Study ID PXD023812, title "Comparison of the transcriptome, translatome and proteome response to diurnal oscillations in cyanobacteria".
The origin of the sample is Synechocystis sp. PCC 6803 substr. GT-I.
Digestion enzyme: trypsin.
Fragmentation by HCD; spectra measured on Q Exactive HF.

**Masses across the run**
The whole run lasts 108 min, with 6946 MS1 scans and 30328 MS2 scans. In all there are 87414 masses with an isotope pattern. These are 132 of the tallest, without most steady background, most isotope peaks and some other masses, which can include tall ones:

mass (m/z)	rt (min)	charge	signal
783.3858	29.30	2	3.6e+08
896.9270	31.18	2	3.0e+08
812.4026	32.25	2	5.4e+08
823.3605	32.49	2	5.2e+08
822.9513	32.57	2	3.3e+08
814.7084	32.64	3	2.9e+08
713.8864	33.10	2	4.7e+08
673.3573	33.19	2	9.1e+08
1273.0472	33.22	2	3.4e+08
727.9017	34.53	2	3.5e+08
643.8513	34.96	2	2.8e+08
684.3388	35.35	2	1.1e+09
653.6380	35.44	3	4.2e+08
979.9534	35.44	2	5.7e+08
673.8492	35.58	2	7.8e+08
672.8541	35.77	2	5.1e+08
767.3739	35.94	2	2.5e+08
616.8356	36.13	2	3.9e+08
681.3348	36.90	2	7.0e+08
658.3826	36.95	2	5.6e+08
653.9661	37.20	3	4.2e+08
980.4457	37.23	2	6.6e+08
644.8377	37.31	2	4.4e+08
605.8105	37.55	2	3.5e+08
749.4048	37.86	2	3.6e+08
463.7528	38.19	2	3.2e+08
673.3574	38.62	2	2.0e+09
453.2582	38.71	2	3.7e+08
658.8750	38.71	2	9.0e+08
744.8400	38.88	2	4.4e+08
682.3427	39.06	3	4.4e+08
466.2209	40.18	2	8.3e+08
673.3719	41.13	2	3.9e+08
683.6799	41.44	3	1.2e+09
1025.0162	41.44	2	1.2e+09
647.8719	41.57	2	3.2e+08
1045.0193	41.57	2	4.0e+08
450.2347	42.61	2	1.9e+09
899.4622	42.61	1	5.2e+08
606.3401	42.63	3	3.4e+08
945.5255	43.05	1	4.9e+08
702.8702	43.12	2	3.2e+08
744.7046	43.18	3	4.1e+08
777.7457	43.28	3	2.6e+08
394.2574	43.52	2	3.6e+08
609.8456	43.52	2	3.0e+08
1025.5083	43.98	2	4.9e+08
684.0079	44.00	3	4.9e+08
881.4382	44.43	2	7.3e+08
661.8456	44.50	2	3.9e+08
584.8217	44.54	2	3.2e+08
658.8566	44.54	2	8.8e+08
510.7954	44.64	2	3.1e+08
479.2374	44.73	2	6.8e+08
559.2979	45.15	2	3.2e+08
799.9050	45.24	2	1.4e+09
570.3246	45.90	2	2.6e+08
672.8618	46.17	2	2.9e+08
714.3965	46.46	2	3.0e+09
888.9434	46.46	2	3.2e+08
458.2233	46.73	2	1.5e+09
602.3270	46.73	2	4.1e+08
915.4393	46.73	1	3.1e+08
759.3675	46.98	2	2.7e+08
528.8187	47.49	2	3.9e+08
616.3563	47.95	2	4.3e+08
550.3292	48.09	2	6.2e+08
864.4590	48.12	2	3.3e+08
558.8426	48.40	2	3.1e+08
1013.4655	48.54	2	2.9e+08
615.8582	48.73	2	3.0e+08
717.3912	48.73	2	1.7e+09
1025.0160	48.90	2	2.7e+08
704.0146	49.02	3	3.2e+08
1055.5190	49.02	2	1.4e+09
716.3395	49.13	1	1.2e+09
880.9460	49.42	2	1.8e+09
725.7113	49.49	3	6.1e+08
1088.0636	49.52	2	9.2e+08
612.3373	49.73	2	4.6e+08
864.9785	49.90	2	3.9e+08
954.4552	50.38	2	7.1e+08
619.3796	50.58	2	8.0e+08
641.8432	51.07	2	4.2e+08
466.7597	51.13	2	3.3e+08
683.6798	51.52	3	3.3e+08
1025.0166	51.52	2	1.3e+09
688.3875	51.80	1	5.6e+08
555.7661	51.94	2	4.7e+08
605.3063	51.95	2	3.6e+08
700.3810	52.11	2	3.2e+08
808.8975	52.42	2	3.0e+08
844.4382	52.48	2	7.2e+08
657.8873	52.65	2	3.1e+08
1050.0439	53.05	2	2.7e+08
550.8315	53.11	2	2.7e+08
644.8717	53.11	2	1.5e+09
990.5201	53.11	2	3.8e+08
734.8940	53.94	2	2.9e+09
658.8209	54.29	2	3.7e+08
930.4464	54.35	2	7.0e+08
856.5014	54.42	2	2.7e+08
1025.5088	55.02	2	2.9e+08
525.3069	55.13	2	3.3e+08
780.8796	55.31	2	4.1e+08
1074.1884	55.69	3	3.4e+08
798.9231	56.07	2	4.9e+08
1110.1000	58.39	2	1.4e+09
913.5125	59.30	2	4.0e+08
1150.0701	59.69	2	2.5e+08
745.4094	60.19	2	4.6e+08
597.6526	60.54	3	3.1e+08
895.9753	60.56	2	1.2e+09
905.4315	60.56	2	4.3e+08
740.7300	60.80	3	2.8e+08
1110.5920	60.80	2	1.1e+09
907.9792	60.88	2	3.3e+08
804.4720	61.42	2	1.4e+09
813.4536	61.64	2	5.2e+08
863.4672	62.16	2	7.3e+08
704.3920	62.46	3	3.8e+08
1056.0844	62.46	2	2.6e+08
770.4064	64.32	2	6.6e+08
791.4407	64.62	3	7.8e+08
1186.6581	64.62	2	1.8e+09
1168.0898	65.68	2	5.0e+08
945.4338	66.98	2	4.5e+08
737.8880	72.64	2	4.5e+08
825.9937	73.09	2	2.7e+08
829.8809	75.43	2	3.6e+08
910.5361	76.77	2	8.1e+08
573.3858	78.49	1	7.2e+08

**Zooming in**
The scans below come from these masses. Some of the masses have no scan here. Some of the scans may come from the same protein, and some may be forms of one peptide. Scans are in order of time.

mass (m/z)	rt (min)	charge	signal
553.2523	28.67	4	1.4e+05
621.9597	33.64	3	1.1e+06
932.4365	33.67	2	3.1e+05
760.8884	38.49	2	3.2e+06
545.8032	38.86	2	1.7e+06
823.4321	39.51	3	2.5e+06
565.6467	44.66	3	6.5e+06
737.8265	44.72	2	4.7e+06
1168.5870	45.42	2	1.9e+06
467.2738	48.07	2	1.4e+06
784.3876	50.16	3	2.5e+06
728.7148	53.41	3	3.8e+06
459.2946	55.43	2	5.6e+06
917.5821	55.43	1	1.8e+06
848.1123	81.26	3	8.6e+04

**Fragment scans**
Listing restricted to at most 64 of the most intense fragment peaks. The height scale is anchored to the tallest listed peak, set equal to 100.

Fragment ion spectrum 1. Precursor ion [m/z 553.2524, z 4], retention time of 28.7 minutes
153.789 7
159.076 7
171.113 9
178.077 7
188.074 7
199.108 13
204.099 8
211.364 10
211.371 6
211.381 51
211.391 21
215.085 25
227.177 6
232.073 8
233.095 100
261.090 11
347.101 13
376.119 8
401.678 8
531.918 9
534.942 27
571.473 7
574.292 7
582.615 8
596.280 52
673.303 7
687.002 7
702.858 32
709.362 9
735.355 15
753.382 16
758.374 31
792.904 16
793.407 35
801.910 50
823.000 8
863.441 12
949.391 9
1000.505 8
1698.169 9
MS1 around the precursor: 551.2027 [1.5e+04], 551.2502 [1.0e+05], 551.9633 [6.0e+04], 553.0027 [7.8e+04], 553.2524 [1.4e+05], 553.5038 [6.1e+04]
Fragment ions: internal DAC[Carbamidomethyl] = 347.101, y15^3+ = 534.942, y10^2+ = 574.292, y13^2+ = 702.858, y7 = 735.355, y14^2+ = 753.382, y15-18^2+ = 792.904, y15-18^2+ 13C = 793.407, y15^2+ = 801.910, y8 = 863.441, y9 = 1000.505
Best hit: C[Carbamidomethyl]VDAC[Carbamidomethyl]PTGSIFHKGETTAEK via the M+2 peak
Est. probability: 0.90
From: Hydrogenase subunit (hoxU, P74022)

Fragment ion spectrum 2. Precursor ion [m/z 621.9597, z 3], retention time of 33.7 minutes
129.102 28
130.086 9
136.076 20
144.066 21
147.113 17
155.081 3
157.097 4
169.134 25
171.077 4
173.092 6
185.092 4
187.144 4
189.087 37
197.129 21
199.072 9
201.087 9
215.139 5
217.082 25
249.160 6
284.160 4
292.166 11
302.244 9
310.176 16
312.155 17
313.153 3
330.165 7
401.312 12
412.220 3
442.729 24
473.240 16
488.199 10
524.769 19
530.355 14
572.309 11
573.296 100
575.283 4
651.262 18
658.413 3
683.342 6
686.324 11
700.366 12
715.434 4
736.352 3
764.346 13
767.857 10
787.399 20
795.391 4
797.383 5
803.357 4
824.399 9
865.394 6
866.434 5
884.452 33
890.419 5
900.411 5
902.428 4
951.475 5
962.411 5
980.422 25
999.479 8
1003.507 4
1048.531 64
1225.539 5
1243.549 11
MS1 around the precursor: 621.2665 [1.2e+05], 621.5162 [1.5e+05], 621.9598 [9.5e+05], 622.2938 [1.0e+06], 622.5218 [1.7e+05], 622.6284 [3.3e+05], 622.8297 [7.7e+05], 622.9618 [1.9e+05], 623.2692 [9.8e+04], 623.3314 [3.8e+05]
Fragment ions: y1-18 = 129.102, y1-17 = 130.086, Y immonium = 136.076, y1 = 147.113, internal PS-28 = 157.097, internal PS = 185.092, internal TL-28 = 187.144, a2 = 189.087, internal TL-18 = 197.129, b2-18 = 199.072, internal TL = 215.139, b2 = 217.082, y2-18 = 292.166, y2 = 310.176, b3-18 = 312.155, internal PSQ = 313.153, b3 = 330.165, internal PSQV = 412.220, y7^2+ = 442.729, y3 = 473.240, internal KDED = 488.199, y4 = 572.309, internal PSQVY = 575.283, y5-17 = 683.342, y11^2+ = 686.324, y5 = 700.366, b6 = 736.352, y12^2+ = 767.857, y6 = 787.399, y13^2+ = 824.399, b7 = 865.394, y7-18 = 866.434, y7 = 884.452, b8-18 = 962.411, b8 = 980.422, y8 = 999.479, y10-18 = 1225.539, y10 = 1243.549
Best hit: DTLYKDEDPSQVYYK
Est. probability: 0.99
From: Putative arsenical pump-driving ATPase (sll0086, Q55794)

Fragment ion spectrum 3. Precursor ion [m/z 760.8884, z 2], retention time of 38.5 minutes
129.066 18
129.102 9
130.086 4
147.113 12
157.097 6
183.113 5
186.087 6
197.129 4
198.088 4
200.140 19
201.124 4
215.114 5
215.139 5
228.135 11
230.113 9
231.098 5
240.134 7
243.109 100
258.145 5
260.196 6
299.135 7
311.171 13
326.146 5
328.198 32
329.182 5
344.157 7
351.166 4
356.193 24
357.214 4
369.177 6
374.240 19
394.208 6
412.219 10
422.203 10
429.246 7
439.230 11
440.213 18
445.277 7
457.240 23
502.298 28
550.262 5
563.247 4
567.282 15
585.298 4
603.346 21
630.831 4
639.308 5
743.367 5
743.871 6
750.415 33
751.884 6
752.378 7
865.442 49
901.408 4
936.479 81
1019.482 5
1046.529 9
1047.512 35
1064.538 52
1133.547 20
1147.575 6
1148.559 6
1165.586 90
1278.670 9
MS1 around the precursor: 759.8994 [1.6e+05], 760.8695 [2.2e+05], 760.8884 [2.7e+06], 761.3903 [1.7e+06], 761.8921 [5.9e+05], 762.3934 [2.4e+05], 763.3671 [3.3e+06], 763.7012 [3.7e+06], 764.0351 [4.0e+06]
Fragment ions: b2 = 129.066, y1-18 = 129.102, y1-17 = 130.086, y1 = 147.113, internal AN = 186.087, internal LT-18 = 197.129, internal NL-28 = 200.140, a3 = 215.114, internal LT = 215.139, internal NL = 228.135, internal TQ = 230.113, b3 = 243.109, y2 = 260.196, internal NLT-18 = 311.171, a4 = 328.198, internal NLT = 329.182, internal TGAN = 344.157, b4 = 356.193, y3-17 = 357.214, y3 = 374.240, a5 = 429.246, b5-18 = 439.230, b5-17 = 440.213, y4 = 445.277, b5 = 457.240, y5 = 502.298, b6 = 585.298, y6 = 603.346, y12-18^2+ = 630.831, b7-17 = 639.308, y7 = 750.415, prec-18^2+ = 751.884, prec-17^2+ = 752.378, y8 = 865.442, b9-17 = 901.408, y9 = 936.479, b10 = 1019.482, y10-18 = 1046.529, y10-17 = 1047.512, y10 = 1064.538, y11-18 = 1147.575, y11-17 = 1148.559, y11 = 1165.586, y12 = 1278.670
Best hit: GANLTQADFTGANLK
Est. probability: 0.99
From: HglK (hglK, P73963)

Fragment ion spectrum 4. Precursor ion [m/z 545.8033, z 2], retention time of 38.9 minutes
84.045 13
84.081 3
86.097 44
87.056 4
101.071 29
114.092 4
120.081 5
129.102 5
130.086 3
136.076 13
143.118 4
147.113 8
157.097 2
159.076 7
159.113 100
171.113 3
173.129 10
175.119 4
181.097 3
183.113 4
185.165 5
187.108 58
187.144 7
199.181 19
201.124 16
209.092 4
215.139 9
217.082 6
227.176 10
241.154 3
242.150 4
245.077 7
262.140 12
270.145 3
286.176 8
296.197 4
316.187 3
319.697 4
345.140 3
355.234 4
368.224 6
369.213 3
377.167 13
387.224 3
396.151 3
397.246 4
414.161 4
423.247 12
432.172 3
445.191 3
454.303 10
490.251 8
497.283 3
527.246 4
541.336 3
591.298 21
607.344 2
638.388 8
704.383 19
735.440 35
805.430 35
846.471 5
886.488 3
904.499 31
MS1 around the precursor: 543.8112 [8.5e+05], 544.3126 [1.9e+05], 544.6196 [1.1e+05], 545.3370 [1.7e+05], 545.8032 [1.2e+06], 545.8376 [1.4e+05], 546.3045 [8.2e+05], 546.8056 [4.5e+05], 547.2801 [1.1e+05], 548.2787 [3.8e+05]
Fragment ions: K-17 immonium = 84.081, L/I immonium = 86.097, y1-18 = 129.102, y1-17 = 130.086, y1 = 147.113, a2 = 159.113, internal VT-28 = 173.129, internal VT-18 = 183.113, b2 = 187.108, internal TL-28 = 187.144, internal VT = 201.124, internal TL = 215.139, y2 = 262.140, b3 = 286.176, internal TLT = 316.187, b4-18 = 369.213, y3 = 377.167, b4 = 387.224, internal TIDD = 445.191, y4 = 490.251, y5 = 591.298, y6 = 704.383, y7 = 805.430, y8-18 = 886.488, y8 = 904.499
Best hit: SVVTLTIDDK
Est. probability: 0.99
From: Hydrogenase subunit (hoxU, P74022)

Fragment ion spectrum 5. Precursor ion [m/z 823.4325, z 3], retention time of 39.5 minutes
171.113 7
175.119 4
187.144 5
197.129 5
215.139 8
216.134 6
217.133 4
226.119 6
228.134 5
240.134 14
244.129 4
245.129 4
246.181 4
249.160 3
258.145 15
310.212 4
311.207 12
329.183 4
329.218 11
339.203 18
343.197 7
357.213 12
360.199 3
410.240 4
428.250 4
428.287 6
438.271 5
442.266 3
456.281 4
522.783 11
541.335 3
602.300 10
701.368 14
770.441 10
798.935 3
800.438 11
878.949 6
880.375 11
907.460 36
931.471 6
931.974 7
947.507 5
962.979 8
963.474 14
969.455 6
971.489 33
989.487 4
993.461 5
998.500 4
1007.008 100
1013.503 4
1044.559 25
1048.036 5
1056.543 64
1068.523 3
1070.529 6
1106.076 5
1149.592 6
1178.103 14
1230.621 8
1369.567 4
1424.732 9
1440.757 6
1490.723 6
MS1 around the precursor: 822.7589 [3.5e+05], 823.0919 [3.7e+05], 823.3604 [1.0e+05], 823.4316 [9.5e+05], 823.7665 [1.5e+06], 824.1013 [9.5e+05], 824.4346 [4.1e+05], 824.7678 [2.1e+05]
Fragment ions: b2 = 171.113, y1 = 175.119, internal PF-28 = 217.133, internal GSV-18 = 226.119, b3-18 = 240.134, internal GSV = 244.129, internal PF = 245.129, b3 = 258.145, a4 = 329.218, b4-18 = 339.203, internal GSVV = 343.197, b4 = 357.213, y3 = 360.199, a5 = 428.287, b5-18 = 438.271, b5 = 456.281, y9^2+ = 522.783, y5 = 602.300, y6 = 701.368, y14^2+ = 798.935, y7 = 800.438, y15^2+ = 878.949, y16^2+ = 907.460, y8 = 947.507, y17-17^2+ = 962.979, y17-17^2+ 13C = 963.474, y17^2+ = 971.489, y18-17^2+ = 998.500, y18^2+ = 1007.008, y9 = 1044.559, y19-17^2+ = 1048.036, y19^2+ = 1056.543, y20^2+ = 1106.076, y21^2+ = 1149.592, y22^2+ = 1178.103, y11 = 1230.621, b14 = 1424.732, y13 = 1440.757
Best hit: LGSVVAQGC[Carbamidomethyl]RPIGEPFVVNQGQR
Est. probability: 0.99
From: Sll0524 protein (sll0524, Q55521)

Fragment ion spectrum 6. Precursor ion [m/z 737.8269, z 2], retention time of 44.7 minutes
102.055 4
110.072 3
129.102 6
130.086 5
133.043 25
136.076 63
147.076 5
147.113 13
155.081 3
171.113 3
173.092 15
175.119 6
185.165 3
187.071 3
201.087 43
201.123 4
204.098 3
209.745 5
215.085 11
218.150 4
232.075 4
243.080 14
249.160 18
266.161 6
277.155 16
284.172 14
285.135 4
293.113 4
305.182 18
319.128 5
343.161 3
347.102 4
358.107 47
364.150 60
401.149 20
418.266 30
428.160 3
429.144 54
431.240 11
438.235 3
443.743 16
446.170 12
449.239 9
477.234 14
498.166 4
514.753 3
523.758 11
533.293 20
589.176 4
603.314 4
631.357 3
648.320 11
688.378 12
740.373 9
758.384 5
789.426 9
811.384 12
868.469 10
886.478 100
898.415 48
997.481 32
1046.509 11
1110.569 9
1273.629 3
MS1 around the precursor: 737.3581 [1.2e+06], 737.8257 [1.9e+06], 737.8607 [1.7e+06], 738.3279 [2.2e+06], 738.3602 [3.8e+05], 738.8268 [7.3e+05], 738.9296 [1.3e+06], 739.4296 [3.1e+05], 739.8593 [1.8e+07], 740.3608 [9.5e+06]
Fragment ions: H immonium = 110.072, y1-18 = 129.102, y1-17 = 130.086, C(cam) immonium = 133.043, y1 = 147.113, a2 = 215.085, b2 = 243.080, y2-18 = 266.161, y2 = 284.172, internal PTGS = 343.161, internal DAC[Carbamidomethyl] = 347.102, b3 = 358.107, a4 = 401.149, b4 = 429.144, y3 = 431.240, y8^2+ = 443.743, internal VDAC[Carbamidomethyl] = 446.170, y9-18^2+ = 514.753, y9^2+ = 523.758, b5 = 589.176, internal PTGSIF = 603.314, y5 = 631.357, y6 = 688.378, y7 = 789.426, y8-18 = 868.469, y8 = 886.478, y9 = 1046.509
Best hit: C[Pyro-carbamidomethyl]VDAC[Carbamidomethyl]PTGSIFHK
Est. probability: 0.75
From: Hydrogenase subunit (hoxU, P74022), if the peptide is right

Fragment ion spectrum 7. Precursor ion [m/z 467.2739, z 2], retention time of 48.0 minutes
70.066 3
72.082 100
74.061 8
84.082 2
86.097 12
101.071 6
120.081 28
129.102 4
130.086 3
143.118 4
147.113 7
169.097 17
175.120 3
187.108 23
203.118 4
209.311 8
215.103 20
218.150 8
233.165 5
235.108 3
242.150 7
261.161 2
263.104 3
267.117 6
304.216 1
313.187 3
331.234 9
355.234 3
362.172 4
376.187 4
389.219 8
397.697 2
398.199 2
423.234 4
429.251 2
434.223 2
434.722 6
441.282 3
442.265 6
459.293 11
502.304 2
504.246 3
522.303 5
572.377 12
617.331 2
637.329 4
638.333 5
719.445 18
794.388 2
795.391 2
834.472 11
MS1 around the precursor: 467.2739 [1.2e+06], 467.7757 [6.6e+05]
Fragment ions: V immonium = 72.082, K-17 immonium = 84.082, L/I immonium = 86.097, Q immonium = 101.071, F immonium = 120.081, y1-18 = 129.102, y1-17 = 130.086, y1 = 147.113, a2 = 187.108, b2 = 215.103, y2 = 218.150, internal FL-28 = 233.165, internal DF-28 = 235.108, internal LQ = 242.150, internal FL = 261.161, internal DF = 263.104, internal QLA = 313.187, y3 = 331.234, internal LQL = 355.234, b3 = 362.172, internal DFL = 376.187, internal FLQ = 389.219, y4-18 = 441.282, y4-17 = 442.265, y4 = 459.293, internal FLQL = 502.304, internal DFLQ = 504.246, y5 = 572.377, y6 = 719.445, y7 = 834.472
Best hit: VDFLQLAK
Est. probability: 0.99
From: Regulatory components of sensory transduction system (slr2100, P73928)

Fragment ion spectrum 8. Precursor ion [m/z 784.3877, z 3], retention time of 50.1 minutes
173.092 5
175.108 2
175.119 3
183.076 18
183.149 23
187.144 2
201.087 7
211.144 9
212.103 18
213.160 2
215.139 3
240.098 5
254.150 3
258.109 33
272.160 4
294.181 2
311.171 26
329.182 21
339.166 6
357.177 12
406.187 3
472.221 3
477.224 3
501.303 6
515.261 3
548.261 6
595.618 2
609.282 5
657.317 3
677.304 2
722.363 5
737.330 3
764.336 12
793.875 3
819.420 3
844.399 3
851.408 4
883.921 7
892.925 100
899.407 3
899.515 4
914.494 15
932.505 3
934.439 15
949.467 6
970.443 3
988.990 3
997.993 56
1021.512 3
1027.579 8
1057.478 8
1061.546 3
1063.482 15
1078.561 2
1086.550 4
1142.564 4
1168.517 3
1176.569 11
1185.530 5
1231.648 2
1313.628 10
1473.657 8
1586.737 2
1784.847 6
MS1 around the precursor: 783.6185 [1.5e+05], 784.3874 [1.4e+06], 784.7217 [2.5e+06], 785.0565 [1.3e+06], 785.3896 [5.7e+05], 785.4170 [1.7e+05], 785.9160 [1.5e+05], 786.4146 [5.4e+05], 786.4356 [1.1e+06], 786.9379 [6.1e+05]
Fragment ions: a2 = 173.092, y1 = 175.119, b2-18 = 183.076, internal PI-28 = 183.149, internal TL-28 = 187.144, b2 = 201.087, internal PI = 211.144, internal TL = 215.139, b3-18 = 240.098, internal GVP = 254.150, b3 = 258.109, a4 = 329.182, b4-18 = 339.166, b4 = 357.177, y3 = 406.187, internal PTLC[Carbamidomethyl] = 472.221, y4 = 477.224, y5 = 548.261, internal PTLC[Carbamidomethyl]H = 609.282, y12^2+ = 657.317, y6 = 677.304, internal PTLC[Carbamidomethyl]HL = 722.363, y13^2+ = 737.330, y7 = 764.336, y14^2+ = 793.875, y15^2+ = 844.399, y16-18^2+ = 883.921, y16^2+ = 892.925, y9 = 934.439, y17^2+ = 949.467, y18-18^2+ = 988.990, y18^2+ = 997.993, y10 = 1063.482, y11 = 1176.569, y12 = 1313.628, y13 = 1473.657, y14 = 1586.737, y16 = 1784.847
Best hit: EAGVPIPTLC[Carbamidomethyl]HLEGISEAAAC[Carbamidomethyl]R
Est. probability: 0.99
From: Hydrogenase subunit (hoxU, P74022)

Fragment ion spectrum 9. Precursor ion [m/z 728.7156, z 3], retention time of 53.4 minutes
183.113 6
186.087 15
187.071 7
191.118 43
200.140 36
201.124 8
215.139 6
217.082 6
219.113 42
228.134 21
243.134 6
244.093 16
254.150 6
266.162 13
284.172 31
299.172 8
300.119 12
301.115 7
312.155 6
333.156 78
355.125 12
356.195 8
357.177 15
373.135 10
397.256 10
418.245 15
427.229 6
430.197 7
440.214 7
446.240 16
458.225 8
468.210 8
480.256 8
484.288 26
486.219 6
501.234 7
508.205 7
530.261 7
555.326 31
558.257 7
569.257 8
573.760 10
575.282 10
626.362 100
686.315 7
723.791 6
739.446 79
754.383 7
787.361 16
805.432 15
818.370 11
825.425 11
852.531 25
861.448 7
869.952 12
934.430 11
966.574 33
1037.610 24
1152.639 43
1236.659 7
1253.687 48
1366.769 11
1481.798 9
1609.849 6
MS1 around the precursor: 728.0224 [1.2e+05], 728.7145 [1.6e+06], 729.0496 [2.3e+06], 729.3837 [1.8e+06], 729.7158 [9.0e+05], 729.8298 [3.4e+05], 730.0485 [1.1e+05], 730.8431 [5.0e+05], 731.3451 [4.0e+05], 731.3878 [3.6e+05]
Fragment ions: internal SL-18 = 183.113, internal AN = 186.087, internal EG = 187.071, a2 = 191.118, internal NL-28 = 200.140, internal SL = 201.124, internal LT = 215.139, internal TD = 217.082, b2 = 219.113, internal NL = 228.134, internal LE = 243.134, internal GAD = 244.093, y2-18 = 266.162, y2 = 284.172, internal ANL = 299.172, internal DAN = 301.115, b3 = 333.156, internal NLE = 357.177, internal EGAD = 373.135, y3 = 397.256, a4 = 418.245, b4 = 446.240, y4 = 484.288, y5 = 555.326, b5-17 = 558.257, b5 = 575.282, y6 = 626.362, b7-17 = 686.315, y7 = 739.446, y16^2+ = 805.432, b8 = 818.370, y8 = 852.531, y17^2+ = 869.952, y9 = 966.574, y10 = 1037.610, y11 = 1152.639, y12-17 = 1236.659, y12 = 1253.687, y13 = 1366.769, y14 = 1481.798, y16 = 1609.849
Best hit: FANLEGADLTDANLIAASLHK
Est. probability: 0.99
From: HglK (hglK, P73963)

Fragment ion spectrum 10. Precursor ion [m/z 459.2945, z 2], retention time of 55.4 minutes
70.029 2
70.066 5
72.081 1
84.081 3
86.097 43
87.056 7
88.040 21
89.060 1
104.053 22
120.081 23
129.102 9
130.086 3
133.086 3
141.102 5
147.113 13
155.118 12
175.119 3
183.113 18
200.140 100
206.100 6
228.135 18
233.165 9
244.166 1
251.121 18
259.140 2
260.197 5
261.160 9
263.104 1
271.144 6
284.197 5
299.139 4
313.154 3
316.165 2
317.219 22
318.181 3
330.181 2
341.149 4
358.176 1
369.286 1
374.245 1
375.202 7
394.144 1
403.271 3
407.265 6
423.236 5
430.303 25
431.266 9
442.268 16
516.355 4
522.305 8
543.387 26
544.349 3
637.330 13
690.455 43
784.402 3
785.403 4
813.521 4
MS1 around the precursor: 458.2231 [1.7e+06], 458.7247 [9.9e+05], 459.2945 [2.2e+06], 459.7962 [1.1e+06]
Fragment ions: K-17 immonium = 84.081, L/I immonium = 86.097, a1 = 87.056, F immonium = 120.081, y1-18 = 129.102, y1-17 = 130.086, y1 = 147.113, a2 = 200.140, b2 = 228.135, internal LF-28 = 233.165, y2 = 260.197, internal LF = 261.160, internal ILG = 284.197, y3 = 317.219, b3-17 = 358.176, internal LFI = 374.245, b3 = 375.202, y4 = 430.303, internal FILG = 431.266, y5 = 543.387, y6 = 690.455
Best hit: NLFILGLK
Est. probability: 0.99
From: Slr0147 protein (slr0147, P74446)
Further peaks fit a co-eluting peptide: MFDVFTR/2 at m/z 458.22, with y1 = 175.119, b3 = 394.144, y3 = 423.236, y4 = 522.305, y5 = 637.330, y6 = 784.402

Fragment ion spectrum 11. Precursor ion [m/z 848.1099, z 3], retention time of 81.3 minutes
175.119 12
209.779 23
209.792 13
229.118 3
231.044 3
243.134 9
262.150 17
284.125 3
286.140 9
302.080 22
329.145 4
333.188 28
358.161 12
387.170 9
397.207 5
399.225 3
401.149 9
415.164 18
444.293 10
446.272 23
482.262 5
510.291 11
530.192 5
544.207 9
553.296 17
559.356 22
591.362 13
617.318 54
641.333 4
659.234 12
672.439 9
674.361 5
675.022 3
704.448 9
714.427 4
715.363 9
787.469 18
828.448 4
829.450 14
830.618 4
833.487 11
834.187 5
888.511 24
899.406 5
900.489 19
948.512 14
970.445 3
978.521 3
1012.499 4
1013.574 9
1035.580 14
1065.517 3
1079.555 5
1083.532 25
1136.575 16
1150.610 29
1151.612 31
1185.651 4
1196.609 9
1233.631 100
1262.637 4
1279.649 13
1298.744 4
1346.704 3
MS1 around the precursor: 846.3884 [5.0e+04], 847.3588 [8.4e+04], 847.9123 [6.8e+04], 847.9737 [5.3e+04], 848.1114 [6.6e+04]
Fragment ions: y1 = 175.119, b3 = 286.140, internal QAE = 329.145, internal DEI = 358.161, internal PGMD = 401.149, y4 = 444.293, internal PGMDE = 530.192, y5 = 591.362, y11^2+ = 617.318, y6 = 704.448, y7 = 833.487, b9 = 899.406, y8 = 948.512, b10 = 1012.499, b11-18 = 1065.517, y9 = 1079.555, b11 = 1083.532, y10 = 1136.575, b12 = 1196.609, y11 = 1233.631, y12 = 1346.704
Best hit: GLDGVQAEELAILPGMDEIFGLVR
Est. probability: 0.99
From: Putative arsenical pump-driving ATPase (sll0086, Q55794)

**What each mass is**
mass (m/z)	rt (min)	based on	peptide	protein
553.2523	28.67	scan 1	C[Carbamidomethyl]VDAC[Carbamidomethyl]PTGSIFHKGETTAEK via the M+2 peak	hoxU
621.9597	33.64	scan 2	DTLYKDEDPSQVYYK	sll0086
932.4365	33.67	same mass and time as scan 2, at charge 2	DTLYKDEDPSQVYYK	sll0086
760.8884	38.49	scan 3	GANLTQADFTGANLK	hglK
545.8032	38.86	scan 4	SVVTLTIDDK	hoxU
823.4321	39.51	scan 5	LGSVVAQGC[Carbamidomethyl]RPIGEPFVVNQGQR	Sll0524 protein (Q55521)
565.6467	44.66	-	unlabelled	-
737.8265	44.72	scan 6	C[Pyro-carbamidomethyl]VDAC[Carbamidomethyl]PTGSIFHK (uncertain)	hoxU, if the peptide is right
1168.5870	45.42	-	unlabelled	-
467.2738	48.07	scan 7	VDFLQLAK	Regulatory components of sensory transduction system (P73928)
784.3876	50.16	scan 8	EAGVPIPTLC[Carbamidomethyl]HLEGISEAAAC[Carbamidomethyl]R	hoxU
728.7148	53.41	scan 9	FANLEGADLTDANLIAASLHK	hglK
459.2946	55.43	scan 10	NLFILGLK	Slr0147 protein (P74446)
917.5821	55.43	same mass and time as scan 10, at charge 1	NLFILGLK	Slr0147 protein (P74446)
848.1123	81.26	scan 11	GLDGVQAEELAILPGMDEIFGLVR	sll0086

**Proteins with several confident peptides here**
- Scans 1, 4 and 8: 3 peptides of Hydrogenase subunit (hoxU, P74022). These scans cover residues 2-11, 27-48 and 198-217 of its 238 residues. Scan 6 may belong here too.
- Scans 2 and 11: 2 peptides of Putative arsenical pump-driving ATPase (sll0086, Q55794). These scans cover residues 92-115 and 303-317 of its 396 residues.
- Scans 3 and 9: 2 peptides of HglK (hglK, P73963). These scans cover residues 82-102 and 207-221 of its 245 residues.